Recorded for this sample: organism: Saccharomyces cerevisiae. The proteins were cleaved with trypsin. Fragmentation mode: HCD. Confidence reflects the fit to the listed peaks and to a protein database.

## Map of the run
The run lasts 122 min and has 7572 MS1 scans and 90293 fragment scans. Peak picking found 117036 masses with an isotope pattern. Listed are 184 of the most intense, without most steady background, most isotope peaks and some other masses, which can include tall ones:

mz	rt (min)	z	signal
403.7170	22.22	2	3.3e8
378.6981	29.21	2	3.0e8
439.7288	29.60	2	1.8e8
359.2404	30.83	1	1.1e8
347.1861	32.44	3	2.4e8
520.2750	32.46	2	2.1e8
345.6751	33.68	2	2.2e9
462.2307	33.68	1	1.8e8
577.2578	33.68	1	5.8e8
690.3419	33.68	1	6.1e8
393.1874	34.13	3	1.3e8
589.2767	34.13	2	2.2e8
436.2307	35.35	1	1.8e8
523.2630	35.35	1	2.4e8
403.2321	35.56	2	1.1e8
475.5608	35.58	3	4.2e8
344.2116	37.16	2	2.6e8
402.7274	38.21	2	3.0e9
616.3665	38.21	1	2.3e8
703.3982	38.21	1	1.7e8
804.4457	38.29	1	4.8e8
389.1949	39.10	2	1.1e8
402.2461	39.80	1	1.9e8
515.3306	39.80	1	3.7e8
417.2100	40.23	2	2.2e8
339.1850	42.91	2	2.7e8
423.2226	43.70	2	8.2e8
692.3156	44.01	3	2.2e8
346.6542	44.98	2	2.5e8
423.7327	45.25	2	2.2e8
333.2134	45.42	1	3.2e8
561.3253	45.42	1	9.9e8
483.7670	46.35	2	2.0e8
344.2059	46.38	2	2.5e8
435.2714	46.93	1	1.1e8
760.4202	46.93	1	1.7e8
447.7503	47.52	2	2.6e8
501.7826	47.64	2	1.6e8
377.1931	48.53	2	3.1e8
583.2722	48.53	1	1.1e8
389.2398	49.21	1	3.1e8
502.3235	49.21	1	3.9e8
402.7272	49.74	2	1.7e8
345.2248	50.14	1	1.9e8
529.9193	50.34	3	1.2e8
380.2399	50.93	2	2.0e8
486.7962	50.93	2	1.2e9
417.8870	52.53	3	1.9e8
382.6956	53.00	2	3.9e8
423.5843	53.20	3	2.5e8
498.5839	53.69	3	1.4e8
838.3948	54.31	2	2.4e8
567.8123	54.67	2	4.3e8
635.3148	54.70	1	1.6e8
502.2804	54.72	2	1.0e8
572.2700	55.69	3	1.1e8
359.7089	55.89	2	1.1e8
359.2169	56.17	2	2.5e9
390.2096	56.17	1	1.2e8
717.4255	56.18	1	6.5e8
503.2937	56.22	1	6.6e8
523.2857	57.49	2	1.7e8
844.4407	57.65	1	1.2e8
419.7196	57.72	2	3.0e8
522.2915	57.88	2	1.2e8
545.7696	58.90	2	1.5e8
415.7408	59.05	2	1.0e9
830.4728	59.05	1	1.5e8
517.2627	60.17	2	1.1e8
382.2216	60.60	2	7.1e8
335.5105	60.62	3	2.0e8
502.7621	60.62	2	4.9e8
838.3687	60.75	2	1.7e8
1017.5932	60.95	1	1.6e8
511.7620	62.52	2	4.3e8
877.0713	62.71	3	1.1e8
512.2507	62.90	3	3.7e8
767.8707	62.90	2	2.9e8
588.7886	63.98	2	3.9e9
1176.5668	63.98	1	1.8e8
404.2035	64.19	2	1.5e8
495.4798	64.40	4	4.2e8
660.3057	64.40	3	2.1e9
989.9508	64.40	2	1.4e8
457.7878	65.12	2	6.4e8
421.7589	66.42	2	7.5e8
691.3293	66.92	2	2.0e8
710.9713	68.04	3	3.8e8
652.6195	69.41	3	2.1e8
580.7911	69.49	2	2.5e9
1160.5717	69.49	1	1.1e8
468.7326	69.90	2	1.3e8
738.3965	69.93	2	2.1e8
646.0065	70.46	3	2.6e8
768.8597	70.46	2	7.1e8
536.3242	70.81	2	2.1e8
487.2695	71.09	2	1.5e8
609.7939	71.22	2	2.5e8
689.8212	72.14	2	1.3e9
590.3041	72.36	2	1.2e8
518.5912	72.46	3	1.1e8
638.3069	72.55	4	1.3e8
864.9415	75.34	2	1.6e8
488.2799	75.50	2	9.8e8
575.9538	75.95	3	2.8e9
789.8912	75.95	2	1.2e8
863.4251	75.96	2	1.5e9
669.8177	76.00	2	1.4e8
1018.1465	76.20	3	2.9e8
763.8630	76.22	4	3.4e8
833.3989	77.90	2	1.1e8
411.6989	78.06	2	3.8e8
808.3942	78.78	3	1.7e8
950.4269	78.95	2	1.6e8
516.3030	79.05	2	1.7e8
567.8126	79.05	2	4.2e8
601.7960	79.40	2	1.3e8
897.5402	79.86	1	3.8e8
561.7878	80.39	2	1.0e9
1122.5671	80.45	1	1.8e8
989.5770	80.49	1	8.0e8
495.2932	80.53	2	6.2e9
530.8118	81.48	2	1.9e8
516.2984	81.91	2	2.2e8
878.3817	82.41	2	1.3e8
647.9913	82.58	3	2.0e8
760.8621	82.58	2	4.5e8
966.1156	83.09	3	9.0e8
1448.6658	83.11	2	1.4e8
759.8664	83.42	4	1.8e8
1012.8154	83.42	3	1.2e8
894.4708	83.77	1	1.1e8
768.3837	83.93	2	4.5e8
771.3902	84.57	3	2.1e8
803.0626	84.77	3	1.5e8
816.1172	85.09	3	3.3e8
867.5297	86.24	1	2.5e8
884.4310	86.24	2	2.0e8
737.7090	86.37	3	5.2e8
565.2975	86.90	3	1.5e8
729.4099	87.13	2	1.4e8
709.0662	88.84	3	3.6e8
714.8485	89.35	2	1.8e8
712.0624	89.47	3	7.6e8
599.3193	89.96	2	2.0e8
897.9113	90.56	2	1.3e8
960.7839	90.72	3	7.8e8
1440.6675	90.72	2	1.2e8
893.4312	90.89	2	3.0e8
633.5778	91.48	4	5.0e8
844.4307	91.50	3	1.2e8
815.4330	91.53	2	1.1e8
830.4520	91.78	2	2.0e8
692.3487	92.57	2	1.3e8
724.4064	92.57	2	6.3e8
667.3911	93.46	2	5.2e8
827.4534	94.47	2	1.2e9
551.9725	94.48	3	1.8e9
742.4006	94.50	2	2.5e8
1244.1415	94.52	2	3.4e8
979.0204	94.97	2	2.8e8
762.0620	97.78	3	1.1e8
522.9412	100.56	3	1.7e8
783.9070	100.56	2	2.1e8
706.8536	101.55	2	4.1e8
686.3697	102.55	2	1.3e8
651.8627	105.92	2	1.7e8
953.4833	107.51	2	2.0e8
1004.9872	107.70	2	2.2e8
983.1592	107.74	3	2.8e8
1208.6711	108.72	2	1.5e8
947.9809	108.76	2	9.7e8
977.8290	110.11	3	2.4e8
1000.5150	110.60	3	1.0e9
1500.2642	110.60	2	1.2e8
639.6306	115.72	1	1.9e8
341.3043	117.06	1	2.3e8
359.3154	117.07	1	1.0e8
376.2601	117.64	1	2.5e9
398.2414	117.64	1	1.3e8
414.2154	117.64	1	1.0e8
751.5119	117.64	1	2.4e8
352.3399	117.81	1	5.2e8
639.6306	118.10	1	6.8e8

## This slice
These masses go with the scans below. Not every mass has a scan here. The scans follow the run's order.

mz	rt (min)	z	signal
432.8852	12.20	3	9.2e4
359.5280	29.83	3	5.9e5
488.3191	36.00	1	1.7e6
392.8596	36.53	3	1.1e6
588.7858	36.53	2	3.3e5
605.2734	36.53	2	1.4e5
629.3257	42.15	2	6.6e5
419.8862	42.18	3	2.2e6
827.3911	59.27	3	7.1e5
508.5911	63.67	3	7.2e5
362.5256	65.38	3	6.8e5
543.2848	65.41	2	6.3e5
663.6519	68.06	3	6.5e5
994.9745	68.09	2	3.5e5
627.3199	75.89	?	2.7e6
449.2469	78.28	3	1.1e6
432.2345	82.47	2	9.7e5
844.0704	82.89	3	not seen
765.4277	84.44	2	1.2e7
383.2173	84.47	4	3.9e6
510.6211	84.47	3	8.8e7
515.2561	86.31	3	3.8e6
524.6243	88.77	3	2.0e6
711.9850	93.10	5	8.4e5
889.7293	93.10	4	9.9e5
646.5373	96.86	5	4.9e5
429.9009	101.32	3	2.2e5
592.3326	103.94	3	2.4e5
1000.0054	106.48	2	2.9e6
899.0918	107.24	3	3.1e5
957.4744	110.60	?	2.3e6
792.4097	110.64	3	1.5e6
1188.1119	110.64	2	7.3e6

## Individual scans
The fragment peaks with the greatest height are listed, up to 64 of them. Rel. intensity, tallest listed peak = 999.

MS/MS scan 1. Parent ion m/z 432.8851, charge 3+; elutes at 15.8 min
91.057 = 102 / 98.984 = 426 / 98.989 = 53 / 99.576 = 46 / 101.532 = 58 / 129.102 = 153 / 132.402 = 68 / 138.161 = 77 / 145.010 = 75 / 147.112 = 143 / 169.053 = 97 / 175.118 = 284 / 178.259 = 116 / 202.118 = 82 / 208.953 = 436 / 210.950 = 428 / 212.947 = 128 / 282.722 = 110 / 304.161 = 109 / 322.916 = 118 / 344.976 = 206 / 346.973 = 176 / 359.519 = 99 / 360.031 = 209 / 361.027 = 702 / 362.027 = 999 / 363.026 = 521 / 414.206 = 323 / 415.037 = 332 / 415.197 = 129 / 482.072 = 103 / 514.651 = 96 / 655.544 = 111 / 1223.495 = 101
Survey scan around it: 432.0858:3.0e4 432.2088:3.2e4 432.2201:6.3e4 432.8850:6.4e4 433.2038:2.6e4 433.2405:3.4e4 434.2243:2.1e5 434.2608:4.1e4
Matches: no peptide assigned

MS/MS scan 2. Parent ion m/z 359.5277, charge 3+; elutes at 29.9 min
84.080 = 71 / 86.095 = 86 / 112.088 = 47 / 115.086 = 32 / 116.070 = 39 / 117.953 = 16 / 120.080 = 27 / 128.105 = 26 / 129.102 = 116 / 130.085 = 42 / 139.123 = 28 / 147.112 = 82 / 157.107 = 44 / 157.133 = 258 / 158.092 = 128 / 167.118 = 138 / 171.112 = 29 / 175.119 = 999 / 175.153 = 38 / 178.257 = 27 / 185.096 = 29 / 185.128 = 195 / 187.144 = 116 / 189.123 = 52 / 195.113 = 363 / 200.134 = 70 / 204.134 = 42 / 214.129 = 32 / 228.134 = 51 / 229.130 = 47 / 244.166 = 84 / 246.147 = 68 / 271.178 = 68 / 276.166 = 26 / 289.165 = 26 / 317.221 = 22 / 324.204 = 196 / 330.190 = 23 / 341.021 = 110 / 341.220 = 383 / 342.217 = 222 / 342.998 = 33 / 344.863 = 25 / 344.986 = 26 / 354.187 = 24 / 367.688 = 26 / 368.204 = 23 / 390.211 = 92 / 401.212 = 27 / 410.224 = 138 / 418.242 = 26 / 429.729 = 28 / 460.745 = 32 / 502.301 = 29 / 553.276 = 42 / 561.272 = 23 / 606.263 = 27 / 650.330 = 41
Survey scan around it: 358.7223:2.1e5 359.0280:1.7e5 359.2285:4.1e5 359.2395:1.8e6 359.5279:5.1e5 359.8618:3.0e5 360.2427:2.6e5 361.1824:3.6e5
Matches:
1. RRNPYNTR (0.99)
Interpreted peaks: 112.09: imm R-NH3, 157.11: b2²⁺, 158.09: y1-NH3, 175.12: y1, 214.13: b3²⁺, 276.17: y2, 368.20: int. RNP, 390.21: y3, 401.21: b6²⁺, 410.22: b3-NH3, 460.75: y7²⁺, 553.28: y4, 650.33: y5

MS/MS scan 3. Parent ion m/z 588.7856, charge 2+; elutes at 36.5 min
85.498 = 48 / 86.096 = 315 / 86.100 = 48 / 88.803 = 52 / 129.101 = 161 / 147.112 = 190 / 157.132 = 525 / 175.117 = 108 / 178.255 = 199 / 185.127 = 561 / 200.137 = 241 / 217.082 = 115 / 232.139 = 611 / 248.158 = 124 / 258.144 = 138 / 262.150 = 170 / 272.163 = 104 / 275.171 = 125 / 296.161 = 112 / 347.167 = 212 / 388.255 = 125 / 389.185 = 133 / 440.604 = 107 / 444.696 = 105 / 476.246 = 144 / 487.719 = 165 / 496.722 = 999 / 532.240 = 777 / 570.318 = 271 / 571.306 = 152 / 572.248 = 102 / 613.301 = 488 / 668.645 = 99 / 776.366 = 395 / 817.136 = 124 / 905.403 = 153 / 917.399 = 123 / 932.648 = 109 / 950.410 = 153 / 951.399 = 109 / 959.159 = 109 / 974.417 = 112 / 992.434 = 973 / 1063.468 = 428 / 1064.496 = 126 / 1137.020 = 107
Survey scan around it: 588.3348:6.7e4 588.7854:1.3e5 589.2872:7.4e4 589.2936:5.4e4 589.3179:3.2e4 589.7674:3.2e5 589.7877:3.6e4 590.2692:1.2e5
Matches:
1. IASEYHNNTK (0.99)
Interpreted peaks: 86.10: imm L/I, 129.10: y1-H2O, 147.11: y1, 157.13: a2, 185.13: b2, 217.08: int. SE, 248.16: y2, 272.16: b3, 444.70: y7-NH3²⁺, 476.25: y4, 487.72: y8-H2O²⁺, 496.72: y8²⁺, 532.24: y9²⁺, 613.30: y5, 776.37: y6, 905.40: y7, 974.42: y8-H2O, 992.43: y8, 1063.47: y9

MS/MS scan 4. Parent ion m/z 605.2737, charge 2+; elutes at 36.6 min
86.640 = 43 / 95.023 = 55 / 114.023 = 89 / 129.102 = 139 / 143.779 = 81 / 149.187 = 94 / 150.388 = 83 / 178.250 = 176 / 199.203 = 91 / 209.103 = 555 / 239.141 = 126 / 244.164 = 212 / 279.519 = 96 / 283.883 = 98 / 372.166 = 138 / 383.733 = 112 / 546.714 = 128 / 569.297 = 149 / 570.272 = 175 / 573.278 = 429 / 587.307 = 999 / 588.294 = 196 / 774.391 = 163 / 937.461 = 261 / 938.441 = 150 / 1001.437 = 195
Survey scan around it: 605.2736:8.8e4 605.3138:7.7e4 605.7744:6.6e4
Matches:
1. AHYQM(ox)ATM(ox)PK (0.90)
Interpreted peaks: 129.10: y1-H2O, 209.10: b2, 244.16: y2, 372.17: b3, 573.28: p-CH4SO²⁺, 1001.44: y8

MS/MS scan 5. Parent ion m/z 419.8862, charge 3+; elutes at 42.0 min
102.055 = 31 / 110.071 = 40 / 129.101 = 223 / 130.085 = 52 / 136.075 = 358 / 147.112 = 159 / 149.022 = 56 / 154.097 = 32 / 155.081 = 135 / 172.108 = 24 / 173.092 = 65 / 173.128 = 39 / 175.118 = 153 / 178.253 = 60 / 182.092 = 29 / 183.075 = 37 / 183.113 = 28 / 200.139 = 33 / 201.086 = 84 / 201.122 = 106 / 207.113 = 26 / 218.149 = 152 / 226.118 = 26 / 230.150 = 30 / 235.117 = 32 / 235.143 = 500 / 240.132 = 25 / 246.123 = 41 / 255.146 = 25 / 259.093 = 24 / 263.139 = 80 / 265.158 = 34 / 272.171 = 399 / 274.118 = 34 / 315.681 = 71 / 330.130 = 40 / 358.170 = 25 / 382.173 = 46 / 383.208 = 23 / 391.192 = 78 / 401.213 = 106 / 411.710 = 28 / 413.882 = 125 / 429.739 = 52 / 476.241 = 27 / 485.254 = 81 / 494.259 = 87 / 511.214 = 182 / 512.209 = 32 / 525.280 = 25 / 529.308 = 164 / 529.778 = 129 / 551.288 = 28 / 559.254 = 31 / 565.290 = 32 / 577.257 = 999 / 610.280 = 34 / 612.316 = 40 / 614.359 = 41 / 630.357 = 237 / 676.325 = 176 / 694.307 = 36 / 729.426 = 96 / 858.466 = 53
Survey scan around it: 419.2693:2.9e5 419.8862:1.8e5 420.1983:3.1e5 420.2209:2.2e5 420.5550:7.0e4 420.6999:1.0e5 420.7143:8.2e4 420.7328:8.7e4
Matches:
1. QAAEEVTKEPR (0.99)
Interpreted peaks: 102.06: imm E, 172.11: a2, 175.12: y1, 182.09: b2-H2O, 183.08: b2-NH3, 255.15: y2-NH3, 265.16: y4²⁺, 272.17: y2, 315.68: y5²⁺, 330.13: int. AEE, 382.17: b4-H2O, 383.21: y3-H2O, 401.21: y3, 413.88: p-H2O³⁺, 429.74: y7²⁺, 485.25: y8-H2O²⁺, 494.26: y8²⁺, 511.21: b5-H2O, 529.31: y4, 529.78: y9²⁺, 565.29: y10²⁺, 610.28: b6-H2O, 630.36: y5, 729.43: y6, 858.47: y7

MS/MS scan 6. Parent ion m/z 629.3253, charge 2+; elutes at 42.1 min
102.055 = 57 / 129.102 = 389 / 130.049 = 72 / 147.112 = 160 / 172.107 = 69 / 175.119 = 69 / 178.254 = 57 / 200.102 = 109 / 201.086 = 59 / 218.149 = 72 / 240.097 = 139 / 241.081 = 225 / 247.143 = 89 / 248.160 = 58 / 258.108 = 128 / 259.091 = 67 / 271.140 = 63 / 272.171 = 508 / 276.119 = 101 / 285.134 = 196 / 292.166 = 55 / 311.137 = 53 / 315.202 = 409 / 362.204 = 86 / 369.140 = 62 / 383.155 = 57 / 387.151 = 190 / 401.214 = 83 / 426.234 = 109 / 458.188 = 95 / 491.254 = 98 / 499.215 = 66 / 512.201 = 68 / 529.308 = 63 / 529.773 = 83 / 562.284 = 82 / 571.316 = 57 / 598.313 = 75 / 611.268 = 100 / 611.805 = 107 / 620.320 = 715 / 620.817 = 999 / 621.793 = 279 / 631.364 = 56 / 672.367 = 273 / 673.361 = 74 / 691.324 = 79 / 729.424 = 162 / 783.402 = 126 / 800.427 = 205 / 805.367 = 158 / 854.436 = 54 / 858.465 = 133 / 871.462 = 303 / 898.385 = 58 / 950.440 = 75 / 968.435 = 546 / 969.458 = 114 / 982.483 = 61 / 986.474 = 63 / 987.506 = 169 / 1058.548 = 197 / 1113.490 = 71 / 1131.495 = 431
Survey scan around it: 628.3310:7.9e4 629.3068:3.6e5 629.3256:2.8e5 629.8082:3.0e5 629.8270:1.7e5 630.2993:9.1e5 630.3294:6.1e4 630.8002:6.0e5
Same neutral mass as scan 5, in a different charge state and at about the same time. Shared peaks include that scan's y1, y2, y3, y4, y6, y7 and y9²⁺.
Matches:
1. QAAEEVTKEPR (0.99)
Interpreted peaks: 102.06: imm E, 172.11: a2, 175.12: y1, 200.10: b2, 271.14: b3, 272.17: y2, 383.16: b4-NH3, 401.21: y3, 512.20: b5-NH3, 529.31: y4, 529.77: y9²⁺, 611.27: b6-NH3, 620.32: p-H2O²⁺, 620.82: p-NH3²⁺, 729.42: y6, 858.47: y7, 969.46: b9-NH3, 986.47: b9, 987.51: y8, 1058.55: y9
Further peaks fit a co-eluting peptide: KYYNEAENTK, charge 2, m/z 630.30; its peaks: 147.11: y1, 248.16: y2, 292.17: b2, 362.20: y3, 562.28: y5, 691.32: y6, 805.37: y7, 968.44: y8, 1113.49: b9, 1131.50: y9

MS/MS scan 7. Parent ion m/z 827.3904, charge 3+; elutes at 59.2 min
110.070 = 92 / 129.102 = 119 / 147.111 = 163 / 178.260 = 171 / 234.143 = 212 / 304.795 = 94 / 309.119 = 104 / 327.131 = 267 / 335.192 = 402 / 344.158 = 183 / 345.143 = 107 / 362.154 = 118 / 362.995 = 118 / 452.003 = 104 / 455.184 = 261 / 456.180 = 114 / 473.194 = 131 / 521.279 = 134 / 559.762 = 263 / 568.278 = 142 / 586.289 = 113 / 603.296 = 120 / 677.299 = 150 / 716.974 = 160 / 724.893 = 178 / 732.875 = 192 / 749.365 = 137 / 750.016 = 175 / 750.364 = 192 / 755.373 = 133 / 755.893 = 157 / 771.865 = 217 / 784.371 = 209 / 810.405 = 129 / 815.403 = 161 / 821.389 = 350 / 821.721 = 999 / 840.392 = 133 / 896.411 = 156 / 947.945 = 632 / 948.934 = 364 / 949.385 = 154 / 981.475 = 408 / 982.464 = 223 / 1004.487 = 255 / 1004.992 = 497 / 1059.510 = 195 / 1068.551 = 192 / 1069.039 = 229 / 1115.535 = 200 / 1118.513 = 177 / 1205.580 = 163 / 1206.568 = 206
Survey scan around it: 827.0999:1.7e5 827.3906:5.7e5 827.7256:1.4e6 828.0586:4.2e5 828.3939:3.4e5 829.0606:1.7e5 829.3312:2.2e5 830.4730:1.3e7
Matches:
1. ESQQLSQHSHISHGSAC[+71.0371]ASVTSK (0.90)
Interpreted peaks: 110.07: imm H, 129.10: y1-H2O, 147.11: y1, 234.14: y2, 327.13: b3-H2O, 335.19: y3, 344.16: int. SQQ, 345.14: b3, 362.15: int. HSH, 455.18: b4-H2O, 456.18: b4-NH3, 473.19: b4, 559.76: y11²⁺, 568.28: b5-H2O, 586.29: b5, 750.36: b13²⁺, 771.87: y15²⁺, 784.37: y22³⁺, 821.39: p-H2O³⁺, 821.72: p-NH3³⁺, 840.39: y16²⁺, 947.95: y18²⁺, 981.48: y10, 1004.49: y19²⁺, 1004.99: y19²⁺ isotope, 1059.51: y20-H2O²⁺, 1118.51: y11, 1205.58: y12

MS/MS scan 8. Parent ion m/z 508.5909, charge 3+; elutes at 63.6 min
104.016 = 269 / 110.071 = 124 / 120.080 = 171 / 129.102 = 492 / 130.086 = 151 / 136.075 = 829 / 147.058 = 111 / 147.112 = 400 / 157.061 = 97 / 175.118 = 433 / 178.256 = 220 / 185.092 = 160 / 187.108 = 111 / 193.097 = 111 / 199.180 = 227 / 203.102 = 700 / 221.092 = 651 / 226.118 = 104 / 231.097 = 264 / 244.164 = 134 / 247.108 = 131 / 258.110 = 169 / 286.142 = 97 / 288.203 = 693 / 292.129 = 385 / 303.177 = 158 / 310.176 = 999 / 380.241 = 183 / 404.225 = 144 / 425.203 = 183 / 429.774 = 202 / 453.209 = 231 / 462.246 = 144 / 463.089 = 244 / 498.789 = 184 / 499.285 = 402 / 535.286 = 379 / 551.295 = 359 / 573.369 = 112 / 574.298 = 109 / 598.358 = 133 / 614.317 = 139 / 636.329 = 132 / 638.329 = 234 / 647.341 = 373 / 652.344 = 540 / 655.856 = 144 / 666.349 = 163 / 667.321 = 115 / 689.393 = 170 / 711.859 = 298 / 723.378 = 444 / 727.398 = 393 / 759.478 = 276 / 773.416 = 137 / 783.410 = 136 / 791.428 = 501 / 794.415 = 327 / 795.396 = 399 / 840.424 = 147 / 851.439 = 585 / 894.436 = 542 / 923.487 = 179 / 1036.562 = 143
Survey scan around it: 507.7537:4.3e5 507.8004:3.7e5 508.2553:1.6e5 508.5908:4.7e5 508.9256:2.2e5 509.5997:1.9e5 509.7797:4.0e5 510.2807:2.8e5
Matches:
1. TEEQLKEAGIDYK (0.99)
Interpreted peaks: 129.10: y1-H2O, 130.09: y1-NH3, 136.08: imm Y, 147.11: y1, 203.10: a2, 231.10: b2, 258.11: int. EAG, 286.14: int. GID, 310.18: y2, 425.20: y3, 462.25: y8²⁺, 499.29: int. EQLK, 574.30: y10-NH3²⁺, 638.33: y11-H2O²⁺, 647.34: y11²⁺, 666.35: y6, 711.86: y12²⁺, 795.40: y7, 840.42: b7-H2O, 923.49: y8, 1036.56: y9

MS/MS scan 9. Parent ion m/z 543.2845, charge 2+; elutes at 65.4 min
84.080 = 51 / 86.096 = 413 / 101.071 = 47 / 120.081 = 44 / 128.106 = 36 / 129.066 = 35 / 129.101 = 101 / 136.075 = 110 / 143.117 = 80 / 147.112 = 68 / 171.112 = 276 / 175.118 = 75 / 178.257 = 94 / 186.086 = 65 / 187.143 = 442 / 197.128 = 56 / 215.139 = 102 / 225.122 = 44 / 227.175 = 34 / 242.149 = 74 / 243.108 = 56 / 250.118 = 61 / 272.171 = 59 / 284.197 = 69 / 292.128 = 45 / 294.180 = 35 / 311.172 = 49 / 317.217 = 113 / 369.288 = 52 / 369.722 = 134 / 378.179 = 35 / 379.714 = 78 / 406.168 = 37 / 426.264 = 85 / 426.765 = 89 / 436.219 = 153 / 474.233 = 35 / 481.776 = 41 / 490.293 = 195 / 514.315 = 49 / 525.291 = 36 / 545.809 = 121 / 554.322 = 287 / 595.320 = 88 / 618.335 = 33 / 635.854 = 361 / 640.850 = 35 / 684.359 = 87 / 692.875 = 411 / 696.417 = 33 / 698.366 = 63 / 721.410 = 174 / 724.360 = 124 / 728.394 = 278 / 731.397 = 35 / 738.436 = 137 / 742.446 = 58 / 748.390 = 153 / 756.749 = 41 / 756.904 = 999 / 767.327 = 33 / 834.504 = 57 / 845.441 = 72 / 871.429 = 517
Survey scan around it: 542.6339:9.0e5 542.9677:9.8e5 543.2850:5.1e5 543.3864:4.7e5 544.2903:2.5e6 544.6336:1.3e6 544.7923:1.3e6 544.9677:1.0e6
Matches:
1. TIFEEYKR (0.90)
Interpreted peaks: 84.08: imm K-NH3, 86.10: imm L/I, 120.08: imm F, 136.08: imm Y, 175.12: y1, 187.14: a2, 197.13: b2-H2O, 215.14: b2, 436.22: y6²⁺, 595.32: y4, 724.36: y5, 871.43: y6

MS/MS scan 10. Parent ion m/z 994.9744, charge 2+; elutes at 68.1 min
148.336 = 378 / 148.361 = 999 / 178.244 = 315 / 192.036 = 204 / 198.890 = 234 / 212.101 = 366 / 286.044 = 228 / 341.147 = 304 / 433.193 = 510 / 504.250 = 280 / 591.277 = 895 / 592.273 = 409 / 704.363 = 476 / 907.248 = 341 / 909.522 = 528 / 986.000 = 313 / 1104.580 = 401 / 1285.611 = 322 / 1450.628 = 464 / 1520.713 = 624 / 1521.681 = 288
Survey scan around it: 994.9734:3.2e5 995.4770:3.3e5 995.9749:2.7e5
Matches:
1. PNEKADDDSVTIISAGNDK (0.90)
Interpreted peaks: 212.10: b2, 341.15: b3, 504.25: y5, 591.28: y6, 704.36: y7, 1104.58: y11, 1285.61: b12, 1520.71: y15

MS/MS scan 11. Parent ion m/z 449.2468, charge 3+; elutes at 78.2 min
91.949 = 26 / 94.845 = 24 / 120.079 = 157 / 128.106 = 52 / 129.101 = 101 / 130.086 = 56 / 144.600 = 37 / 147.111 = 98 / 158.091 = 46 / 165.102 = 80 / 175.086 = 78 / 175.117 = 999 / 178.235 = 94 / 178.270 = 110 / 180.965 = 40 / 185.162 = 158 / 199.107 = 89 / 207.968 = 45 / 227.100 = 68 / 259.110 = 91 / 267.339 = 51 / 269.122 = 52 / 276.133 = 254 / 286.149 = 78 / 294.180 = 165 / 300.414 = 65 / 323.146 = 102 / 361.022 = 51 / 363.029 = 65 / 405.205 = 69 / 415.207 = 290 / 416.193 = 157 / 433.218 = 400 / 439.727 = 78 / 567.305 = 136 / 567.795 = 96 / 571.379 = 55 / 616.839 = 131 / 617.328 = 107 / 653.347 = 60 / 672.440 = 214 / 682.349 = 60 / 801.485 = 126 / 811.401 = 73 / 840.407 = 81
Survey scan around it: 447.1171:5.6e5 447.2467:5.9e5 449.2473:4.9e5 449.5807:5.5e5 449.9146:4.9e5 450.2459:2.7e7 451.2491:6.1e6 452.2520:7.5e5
Matches: none found

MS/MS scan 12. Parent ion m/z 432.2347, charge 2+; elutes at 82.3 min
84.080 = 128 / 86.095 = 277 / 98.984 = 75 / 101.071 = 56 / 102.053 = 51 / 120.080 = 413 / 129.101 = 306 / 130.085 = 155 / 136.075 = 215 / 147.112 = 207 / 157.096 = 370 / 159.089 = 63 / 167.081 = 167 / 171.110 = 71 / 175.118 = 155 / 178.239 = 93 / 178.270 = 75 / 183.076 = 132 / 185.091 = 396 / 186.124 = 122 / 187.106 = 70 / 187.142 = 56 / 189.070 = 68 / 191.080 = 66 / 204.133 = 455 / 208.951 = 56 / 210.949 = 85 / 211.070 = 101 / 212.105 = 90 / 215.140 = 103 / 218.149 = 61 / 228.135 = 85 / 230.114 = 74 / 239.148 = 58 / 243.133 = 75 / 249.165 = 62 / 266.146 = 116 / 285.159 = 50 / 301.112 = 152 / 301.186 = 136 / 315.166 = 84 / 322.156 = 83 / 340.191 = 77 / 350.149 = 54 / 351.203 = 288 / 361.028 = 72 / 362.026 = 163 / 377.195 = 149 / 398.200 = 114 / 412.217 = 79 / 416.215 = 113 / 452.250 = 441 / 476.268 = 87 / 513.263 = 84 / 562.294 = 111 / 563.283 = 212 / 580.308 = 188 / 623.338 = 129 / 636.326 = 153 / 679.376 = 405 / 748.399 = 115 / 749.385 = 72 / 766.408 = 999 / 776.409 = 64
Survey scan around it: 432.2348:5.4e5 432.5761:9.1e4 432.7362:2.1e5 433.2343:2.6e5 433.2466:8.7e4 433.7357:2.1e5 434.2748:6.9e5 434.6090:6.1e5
Matches:
1. PSVQTFGK (0.99)
Interpreted peaks: 84.08: imm K-NH3, 101.07: imm Q, 120.08: imm F, 129.10: y1-H2O, 130.09: y1-NH3, 147.11: y1, 157.10: a2, 167.08: b2-H2O, 185.09: b2, 186.12: y2-H2O, 187.11: y2-NH3, 204.13: y2, 228.14: int. VQ, 230.11: int. QT, 266.15: b3-H2O, 315.17: int. SVQ, 340.19: y6²⁺, 351.20: y3, 412.22: b4, 416.22: int. SVQT, 452.25: y4, 513.26: b5, 562.29: y5-H2O, 563.28: y5-NH3, 580.31: y5, 679.38: y6, 748.40: y7-H2O, 749.39: y7-NH3, 766.41: y7

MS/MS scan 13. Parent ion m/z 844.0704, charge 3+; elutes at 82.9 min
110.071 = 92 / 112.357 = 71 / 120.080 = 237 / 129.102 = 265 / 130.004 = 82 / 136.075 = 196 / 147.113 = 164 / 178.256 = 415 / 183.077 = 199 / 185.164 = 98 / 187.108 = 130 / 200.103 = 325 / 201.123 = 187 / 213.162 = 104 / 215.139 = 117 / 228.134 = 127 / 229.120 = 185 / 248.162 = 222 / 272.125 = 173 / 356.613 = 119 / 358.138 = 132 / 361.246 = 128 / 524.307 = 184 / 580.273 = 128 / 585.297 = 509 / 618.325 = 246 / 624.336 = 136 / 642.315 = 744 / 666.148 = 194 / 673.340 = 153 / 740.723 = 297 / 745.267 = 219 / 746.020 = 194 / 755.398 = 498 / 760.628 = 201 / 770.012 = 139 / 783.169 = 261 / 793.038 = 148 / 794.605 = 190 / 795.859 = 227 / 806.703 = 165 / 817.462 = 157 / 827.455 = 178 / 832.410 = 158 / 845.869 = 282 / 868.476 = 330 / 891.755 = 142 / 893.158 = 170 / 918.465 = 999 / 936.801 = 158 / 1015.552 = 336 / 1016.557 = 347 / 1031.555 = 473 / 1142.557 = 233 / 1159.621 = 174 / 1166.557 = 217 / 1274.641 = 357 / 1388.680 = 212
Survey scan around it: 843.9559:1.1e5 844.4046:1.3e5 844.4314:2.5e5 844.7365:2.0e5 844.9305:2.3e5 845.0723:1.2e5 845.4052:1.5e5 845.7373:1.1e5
Matches:
1. AQEDVDNKNTEN(deam)GVFILGPPEDK (0.70)
2. AQEDVDNKN(deam)TENGVFILGPPEDK (0.10)
3. AQEDVDN(deam)KNTENGVFILGPPEDK (0.10)
Interpreted peaks (first sequence): 120.08: imm F, 129.10: y1-H2O, 147.11: y1, 183.08: b2-NH3, 200.10: b2, 272.13: int. N(deam)GV, 585.30: y5, 642.32: y6, 755.40: y7, 868.48: y8, 1015.55: y9, 1016.56: y9 isotope

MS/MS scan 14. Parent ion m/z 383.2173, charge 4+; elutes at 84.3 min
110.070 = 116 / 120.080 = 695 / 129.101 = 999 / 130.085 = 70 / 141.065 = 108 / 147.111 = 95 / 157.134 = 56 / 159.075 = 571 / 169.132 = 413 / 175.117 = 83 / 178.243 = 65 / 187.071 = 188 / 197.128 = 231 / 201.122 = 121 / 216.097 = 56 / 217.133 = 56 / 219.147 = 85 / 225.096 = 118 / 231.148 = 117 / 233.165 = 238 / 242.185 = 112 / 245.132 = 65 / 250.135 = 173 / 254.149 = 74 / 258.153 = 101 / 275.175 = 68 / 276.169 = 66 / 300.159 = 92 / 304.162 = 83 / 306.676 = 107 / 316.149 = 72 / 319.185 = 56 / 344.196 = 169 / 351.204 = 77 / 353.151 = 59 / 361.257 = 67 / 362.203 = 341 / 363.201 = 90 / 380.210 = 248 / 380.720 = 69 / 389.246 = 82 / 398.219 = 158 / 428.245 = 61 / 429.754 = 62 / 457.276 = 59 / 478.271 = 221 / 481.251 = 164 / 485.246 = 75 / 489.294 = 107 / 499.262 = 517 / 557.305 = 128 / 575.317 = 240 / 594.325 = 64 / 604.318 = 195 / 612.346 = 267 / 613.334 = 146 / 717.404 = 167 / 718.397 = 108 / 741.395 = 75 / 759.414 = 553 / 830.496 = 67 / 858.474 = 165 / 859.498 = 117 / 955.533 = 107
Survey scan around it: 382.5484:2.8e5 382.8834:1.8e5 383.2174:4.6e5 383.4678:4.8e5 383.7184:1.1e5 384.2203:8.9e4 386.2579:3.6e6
Matches:
1. DAIKFPVFIHSQK (0.99)
Interpreted peaks: 110.07: imm H, 120.08: imm F, 129.10: y1-H2O, 130.09: y1-NH3, 147.11: y1, 159.08: a2, 169.13: int. PV-CO, 187.07: b2, 197.13: int. PV, 216.10: int. SQ, 225.10: int. HS, 242.19: int. IK, 250.14: y4²⁺, 275.18: y2, 276.17: int. KF, 300.16: b3, 306.68: y5²⁺, 319.19: y8³⁺, 344.20: y3-H2O, 362.20: y3, 380.21: y6²⁺, 398.22: int. FIH, 428.25: b4, 478.27: y8²⁺, 481.25: y4-H2O, 485.25: int. FIHS, 499.26: y4, 557.31: b5-H2O, 575.32: b5, 612.35: y5, 741.40: y6-H2O, 759.41: y6, 858.47: y7, 955.53: y8

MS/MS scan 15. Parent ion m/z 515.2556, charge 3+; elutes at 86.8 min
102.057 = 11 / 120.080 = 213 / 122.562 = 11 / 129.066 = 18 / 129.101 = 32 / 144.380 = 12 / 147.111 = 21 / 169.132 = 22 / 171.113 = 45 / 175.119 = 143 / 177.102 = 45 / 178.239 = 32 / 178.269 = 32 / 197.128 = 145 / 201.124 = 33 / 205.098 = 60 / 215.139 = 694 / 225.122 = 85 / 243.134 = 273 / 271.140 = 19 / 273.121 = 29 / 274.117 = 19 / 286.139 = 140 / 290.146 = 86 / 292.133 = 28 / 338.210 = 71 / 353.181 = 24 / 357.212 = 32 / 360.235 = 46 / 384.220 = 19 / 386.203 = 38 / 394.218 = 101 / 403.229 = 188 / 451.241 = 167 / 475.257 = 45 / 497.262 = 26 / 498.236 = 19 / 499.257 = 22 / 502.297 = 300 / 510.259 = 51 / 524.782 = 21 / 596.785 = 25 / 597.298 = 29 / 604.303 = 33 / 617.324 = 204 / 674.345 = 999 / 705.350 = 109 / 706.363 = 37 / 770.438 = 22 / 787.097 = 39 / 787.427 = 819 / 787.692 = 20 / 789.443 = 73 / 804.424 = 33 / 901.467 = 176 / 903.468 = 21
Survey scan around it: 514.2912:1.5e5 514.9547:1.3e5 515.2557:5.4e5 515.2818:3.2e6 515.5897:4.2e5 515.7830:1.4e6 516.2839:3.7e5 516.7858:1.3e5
Matches: no reliable match

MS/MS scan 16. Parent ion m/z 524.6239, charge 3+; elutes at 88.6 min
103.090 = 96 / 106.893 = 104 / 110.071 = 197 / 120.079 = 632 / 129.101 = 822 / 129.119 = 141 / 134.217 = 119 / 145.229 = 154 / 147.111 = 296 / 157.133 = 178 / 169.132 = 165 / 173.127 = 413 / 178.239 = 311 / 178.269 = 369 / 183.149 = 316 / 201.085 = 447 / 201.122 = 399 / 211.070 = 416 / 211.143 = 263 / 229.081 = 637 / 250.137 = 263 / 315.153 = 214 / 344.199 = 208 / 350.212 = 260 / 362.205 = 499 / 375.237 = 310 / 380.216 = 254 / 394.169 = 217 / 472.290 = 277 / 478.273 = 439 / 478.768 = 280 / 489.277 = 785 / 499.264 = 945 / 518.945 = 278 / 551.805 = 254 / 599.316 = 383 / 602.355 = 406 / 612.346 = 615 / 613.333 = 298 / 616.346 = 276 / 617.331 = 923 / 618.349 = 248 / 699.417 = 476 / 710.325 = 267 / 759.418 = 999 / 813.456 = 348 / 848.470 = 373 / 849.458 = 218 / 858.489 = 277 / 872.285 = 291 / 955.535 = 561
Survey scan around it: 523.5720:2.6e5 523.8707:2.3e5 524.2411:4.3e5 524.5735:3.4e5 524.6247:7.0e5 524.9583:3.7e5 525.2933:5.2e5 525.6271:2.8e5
Compared with scan 14, this peptide measures about 42.01 Da heavier. Recurring here: that scan's y4, y4²⁺, y5, y6, y6²⁺, y7, y8 and y8²⁺. Shifted by that mass: that scan's b2 to 229.08, b5 to 617.33.
Matches:
1. (ac)-DAIKFPVFIHSQK (0.75)
2. something else (0.25)
Interpreted peaks: 110.07: imm H, 120.08: imm F, 129.10: y1-H2O, 147.11: y1, 201.09: a2, 211.07: b2-H2O, 229.08: b2, 250.14: y4²⁺, 344.20: y3-H2O, 362.21: y3, 380.22: y6²⁺, 472.29: int. KFPV, 478.27: y8²⁺, 499.26: y4, 518.95: p-NH3³⁺, 551.81: y9²⁺, 599.32: b5-H2O, 612.35: y5, 617.33: b5, 759.42: y6, 813.46: b7, 858.49: y7, 955.54: y8

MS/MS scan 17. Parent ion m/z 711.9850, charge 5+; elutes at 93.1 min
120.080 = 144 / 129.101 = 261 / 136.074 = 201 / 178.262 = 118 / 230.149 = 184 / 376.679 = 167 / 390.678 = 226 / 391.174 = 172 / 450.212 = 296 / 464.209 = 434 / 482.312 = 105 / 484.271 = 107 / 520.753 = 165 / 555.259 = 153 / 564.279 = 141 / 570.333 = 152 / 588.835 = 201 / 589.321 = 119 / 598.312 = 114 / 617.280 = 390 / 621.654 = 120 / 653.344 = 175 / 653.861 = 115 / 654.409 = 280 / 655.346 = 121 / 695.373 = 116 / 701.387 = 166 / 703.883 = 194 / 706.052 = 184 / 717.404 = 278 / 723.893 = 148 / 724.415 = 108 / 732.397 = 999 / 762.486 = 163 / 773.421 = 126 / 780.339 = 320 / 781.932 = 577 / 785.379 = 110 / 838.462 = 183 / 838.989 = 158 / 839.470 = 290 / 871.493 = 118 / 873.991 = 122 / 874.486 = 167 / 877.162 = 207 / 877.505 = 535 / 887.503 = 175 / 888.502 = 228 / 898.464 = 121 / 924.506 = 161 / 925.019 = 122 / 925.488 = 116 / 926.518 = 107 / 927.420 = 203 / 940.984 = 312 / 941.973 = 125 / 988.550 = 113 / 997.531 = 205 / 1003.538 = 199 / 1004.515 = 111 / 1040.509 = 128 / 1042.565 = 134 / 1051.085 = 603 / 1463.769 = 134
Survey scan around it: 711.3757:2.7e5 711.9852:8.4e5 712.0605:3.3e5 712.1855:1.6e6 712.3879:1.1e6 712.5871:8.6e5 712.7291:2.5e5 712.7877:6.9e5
Matches:
1. AAAHEHYFLSVTKPGVTAIVGTEGNKDTFLILR (0.90)
Interpreted peaks: 120.08: imm F, 136.07: imm Y, 230.15: int. TK, 390.68: b7²⁺, 464.21: b8²⁺, 520.75: b9²⁺, 555.26: b10-H2O²⁺, 588.84: y10²⁺, 617.28: b6, 695.37: y12-NH3²⁺, 703.88: y12²⁺, 723.89: y13-NH3²⁺, 732.40: y13²⁺, 762.49: y6, 773.42: y14-NH3²⁺, 780.34: b7, 781.93: y14²⁺, 838.46: y15²⁺, 839.47: y24³⁺, 873.99: y16²⁺, 874.49: y16²⁺ isotope, 877.16: y25³⁺, 877.51: y7, 924.51: y17²⁺, 927.42: b8, 940.98: b18²⁺, 997.53: b19²⁺, 1040.51: b9, 1042.57: y20-NH3²⁺, 1051.09: y20²⁺, 1463.77: y13

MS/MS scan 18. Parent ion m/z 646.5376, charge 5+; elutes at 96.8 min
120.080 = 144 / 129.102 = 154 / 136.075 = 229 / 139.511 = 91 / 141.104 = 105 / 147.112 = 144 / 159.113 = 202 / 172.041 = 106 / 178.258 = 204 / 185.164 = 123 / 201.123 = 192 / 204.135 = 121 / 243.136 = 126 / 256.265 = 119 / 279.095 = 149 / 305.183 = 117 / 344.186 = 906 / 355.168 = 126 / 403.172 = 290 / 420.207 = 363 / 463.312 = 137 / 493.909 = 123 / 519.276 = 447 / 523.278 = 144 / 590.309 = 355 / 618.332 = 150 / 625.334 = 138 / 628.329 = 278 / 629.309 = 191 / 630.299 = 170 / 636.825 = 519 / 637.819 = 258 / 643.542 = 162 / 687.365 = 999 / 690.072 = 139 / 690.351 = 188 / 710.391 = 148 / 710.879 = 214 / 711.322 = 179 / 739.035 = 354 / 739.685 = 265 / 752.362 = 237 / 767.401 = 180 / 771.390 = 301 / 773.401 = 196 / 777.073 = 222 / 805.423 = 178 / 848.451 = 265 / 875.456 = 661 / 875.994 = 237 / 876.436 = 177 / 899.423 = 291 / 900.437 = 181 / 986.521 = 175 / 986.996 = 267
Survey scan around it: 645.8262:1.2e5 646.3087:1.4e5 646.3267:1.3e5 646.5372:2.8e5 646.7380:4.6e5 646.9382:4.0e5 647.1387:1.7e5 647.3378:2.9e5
Matches:
1. IVLHTASPFHFETTNFEKDLLTPAVN(deam)GTK (0.90)
Interpreted peaks: 120.08: imm F, 129.10: y1-H2O, 147.11: y1, 185.16: a2, 305.18: y3, 344.19: y7²⁺, 420.21: y4, 463.31: b4, 519.28: y5, 590.31: y6, 687.37: y7, 690.35: b12²⁺, 739.04: b19³⁺, 767.40: y14²⁺, 771.39: y8-NH3

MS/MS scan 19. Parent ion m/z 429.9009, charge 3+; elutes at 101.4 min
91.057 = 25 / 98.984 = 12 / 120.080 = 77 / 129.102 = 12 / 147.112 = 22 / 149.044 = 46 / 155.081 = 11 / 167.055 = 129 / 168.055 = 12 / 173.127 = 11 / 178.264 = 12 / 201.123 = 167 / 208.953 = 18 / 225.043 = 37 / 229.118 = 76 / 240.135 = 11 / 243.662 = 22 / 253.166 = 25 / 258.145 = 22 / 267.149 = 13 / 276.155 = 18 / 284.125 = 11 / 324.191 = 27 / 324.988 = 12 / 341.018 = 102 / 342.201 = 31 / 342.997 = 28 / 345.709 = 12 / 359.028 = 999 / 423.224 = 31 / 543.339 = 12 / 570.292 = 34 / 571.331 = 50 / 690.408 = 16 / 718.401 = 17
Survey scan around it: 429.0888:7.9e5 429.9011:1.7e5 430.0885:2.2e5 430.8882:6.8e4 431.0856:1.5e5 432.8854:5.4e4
Matches:
1. LRPFGFFFEK (0.90)
Interpreted peaks: 120.08: imm F, 129.10: y1-H2O, 147.11: y1, 253.17: b2-NH3, 258.15: y2-H2O, 276.16: y2, 423.22: y3, 543.34: a5, 570.29: y4, 571.33: b5, 690.41: a6, 718.40: b6

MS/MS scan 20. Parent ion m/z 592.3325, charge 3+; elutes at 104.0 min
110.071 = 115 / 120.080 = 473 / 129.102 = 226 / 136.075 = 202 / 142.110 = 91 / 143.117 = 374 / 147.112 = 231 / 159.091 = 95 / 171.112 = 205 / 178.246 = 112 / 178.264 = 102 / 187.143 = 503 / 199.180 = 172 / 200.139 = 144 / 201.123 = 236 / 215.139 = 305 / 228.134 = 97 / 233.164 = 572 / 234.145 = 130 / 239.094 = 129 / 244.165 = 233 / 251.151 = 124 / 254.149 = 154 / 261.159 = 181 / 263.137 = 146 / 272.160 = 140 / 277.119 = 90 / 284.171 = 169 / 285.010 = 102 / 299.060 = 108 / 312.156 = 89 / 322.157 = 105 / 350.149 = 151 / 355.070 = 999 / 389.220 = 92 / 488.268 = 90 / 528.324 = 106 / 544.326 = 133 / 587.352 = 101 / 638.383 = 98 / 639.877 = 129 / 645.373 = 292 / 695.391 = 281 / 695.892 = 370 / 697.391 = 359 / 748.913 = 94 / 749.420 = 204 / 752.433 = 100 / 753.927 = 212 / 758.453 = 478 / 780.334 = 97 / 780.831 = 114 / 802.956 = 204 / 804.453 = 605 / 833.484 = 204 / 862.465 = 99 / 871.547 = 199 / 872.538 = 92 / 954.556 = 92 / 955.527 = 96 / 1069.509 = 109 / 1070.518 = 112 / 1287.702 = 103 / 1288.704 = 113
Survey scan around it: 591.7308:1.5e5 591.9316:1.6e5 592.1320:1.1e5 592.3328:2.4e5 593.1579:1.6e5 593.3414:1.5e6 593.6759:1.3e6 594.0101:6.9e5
Matches:
1. LFQVSNNTILTFLHK (0.99)
Interpreted peaks: 110.07: imm H, 120.08: imm F, 129.10: y1-H2O, 147.11: y1, 233.16: a2, 261.16: b2, 284.17: y2, 389.22: b3, 544.33: y4, 645.37: y5, 748.91: y13-H2O²⁺, 758.45: y6, 871.55: y7, 1287.70: y11, 1288.70: y11 isotope

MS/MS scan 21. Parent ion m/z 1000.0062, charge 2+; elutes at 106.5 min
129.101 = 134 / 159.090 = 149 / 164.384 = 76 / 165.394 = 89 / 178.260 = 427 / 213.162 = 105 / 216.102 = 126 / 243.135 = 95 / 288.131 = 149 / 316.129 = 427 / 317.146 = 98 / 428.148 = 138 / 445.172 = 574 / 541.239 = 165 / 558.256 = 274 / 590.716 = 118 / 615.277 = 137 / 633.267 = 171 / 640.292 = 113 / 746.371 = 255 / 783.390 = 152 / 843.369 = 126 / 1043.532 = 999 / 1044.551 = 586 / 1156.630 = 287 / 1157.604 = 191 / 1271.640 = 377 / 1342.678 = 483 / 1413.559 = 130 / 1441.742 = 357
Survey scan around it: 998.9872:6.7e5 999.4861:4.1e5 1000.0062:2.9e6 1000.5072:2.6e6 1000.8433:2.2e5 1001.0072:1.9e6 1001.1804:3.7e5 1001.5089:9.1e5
Matches:
1. WEEIVADLPSLLQEDNK (0.99)
Interpreted peaks: 129.10: y1-H2O, 159.09: imm W, 243.14: int. EI, 288.13: a2, 316.13: b2, 445.17: b3, 558.26: b4, 615.28: y5-H2O, 746.37: y6, 1043.53: y9, 1156.63: y10, 1271.64: y11, 1342.68: y12, 1441.74: y13

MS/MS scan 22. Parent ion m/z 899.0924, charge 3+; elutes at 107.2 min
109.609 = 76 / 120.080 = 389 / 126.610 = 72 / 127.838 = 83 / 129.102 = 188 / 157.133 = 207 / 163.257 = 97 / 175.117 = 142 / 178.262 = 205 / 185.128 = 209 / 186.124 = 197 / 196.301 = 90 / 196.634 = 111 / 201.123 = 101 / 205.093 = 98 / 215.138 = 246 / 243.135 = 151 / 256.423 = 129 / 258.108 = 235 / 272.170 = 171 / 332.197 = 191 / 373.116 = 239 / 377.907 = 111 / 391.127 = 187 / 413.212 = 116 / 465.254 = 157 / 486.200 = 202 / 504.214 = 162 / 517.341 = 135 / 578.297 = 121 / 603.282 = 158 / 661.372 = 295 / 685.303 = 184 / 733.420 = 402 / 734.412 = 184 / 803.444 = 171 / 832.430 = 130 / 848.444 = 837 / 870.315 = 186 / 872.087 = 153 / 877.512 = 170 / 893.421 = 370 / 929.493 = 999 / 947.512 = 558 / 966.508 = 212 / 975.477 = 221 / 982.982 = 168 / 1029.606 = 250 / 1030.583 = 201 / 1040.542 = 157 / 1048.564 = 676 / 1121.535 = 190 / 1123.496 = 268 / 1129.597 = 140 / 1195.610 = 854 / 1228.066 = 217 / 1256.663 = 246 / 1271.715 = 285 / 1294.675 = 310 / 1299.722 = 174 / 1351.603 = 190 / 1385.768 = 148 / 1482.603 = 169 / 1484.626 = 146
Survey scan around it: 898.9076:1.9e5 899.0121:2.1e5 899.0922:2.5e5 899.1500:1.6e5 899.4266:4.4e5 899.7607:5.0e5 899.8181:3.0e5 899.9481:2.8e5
Matches:
1. ELMDEIHQLEDM(ox)FTVDSETLRK (0.60)
2. ELM(ox)DEIHQLEDMFTVDSETLRK (0.25)
Interpreted peaks (first sequence): 120.08: imm F, 129.10: y1-H2O, 201.12: int. TV, 215.14: a2, 243.14: b2, 465.25: y8-H2O²⁺, 517.34: y4, 733.42: y6, 848.44: y7, 893.42: p-NH3³⁺, 929.49: y8-H2O, 947.51: y8, 982.98: y16²⁺, 1048.56: y9, 1195.61: y10, 1482.60: b12-H2O

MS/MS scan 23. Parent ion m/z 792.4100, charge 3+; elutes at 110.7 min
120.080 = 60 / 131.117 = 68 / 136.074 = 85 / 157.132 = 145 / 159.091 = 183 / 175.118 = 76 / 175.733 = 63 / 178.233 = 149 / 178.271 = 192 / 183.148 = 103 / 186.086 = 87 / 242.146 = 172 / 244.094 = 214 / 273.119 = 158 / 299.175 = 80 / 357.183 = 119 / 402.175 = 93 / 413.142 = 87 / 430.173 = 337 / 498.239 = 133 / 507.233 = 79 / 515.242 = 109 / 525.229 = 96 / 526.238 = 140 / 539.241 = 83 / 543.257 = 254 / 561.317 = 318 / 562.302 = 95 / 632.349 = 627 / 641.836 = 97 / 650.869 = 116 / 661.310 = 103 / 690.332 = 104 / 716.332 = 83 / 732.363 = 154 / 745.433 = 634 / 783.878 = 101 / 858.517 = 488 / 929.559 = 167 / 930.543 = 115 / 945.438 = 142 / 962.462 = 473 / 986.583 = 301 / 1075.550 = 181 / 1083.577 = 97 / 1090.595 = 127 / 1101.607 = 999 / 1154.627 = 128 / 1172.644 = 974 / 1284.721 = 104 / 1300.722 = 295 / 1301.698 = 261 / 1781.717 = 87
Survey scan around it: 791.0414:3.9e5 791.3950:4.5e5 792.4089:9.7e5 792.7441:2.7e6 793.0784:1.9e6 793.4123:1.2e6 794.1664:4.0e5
Matches:
1. QDWIFSGQLQAN(deam)GALIASLWR (0.99)
Interpreted peaks: 120.08: imm F, 159.09: imm W, 175.12: y1, 186.09: int. GQ, 244.09: b2, 273.12: int. SGQ, 402.18: a3, 413.14: b3-NH3, 430.17: b3, 526.24: b4-NH3, 543.26: b4, 561.32: y4, 632.35: y5, 690.33: b5, 745.43: y6, 858.52: y7, 929.56: y8, 986.58: y9, 1101.61: y10, 1154.63: y11-H2O, 1172.64: y11, 1300.72: y12

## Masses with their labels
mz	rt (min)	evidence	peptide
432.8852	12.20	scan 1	unknown
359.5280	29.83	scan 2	RRNPYNTR
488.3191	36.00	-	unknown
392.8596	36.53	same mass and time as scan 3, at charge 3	IASEYHNNTK
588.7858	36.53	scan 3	IASEYHNNTK
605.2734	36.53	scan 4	AHYQM(ox)ATM(ox)PK
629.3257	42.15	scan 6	QAAEEVTKEPR
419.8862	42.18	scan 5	QAAEEVTKEPR
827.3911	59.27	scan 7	ESQQLSQHSHISHGSAC[+71.0371]ASVTSK
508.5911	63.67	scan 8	TEEQLKEAGIDYK
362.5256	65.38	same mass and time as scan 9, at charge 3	TIFEEYKR
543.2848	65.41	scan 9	TIFEEYKR
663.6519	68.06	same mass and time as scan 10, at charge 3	PNEKADDDSVTIISAGNDK
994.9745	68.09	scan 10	PNEKADDDSVTIISAGNDK
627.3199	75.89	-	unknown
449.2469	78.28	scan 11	unknown
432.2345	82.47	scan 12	PSVQTFGK
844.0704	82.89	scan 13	AQEDVDNKNTEN(deam)GVFILGPPEDK (uncertain)
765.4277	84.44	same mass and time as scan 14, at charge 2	DAIKFPVFIHSQK
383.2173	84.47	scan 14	DAIKFPVFIHSQK
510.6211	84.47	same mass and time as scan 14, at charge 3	DAIKFPVFIHSQK
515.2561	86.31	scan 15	unknown
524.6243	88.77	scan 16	(ac)-DAIKFPVFIHSQK (uncertain)
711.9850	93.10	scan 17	AAAHEHYFLSVTKPGVTAIVGTEGNKDTFLILR
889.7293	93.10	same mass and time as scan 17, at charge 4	AAAHEHYFLSVTKPGVTAIVGTEGNKDTFLILR
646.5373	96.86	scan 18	IVLHTASPFHFETTNFEKDLLTPAVN(deam)GTK
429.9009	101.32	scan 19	LRPFGFFFEK
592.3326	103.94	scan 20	LFQVSNNTILTFLHK
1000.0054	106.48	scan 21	WEEIVADLPSLLQEDNK
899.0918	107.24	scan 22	ELMDEIHQLEDM(ox)FTVDSETLRK (site uncertain)
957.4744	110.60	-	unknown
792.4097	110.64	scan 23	QDWIFSGQLQAN(deam)GALIASLWR
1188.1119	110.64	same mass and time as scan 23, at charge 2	QDWIFSGQLQAN(deam)GALIASLWR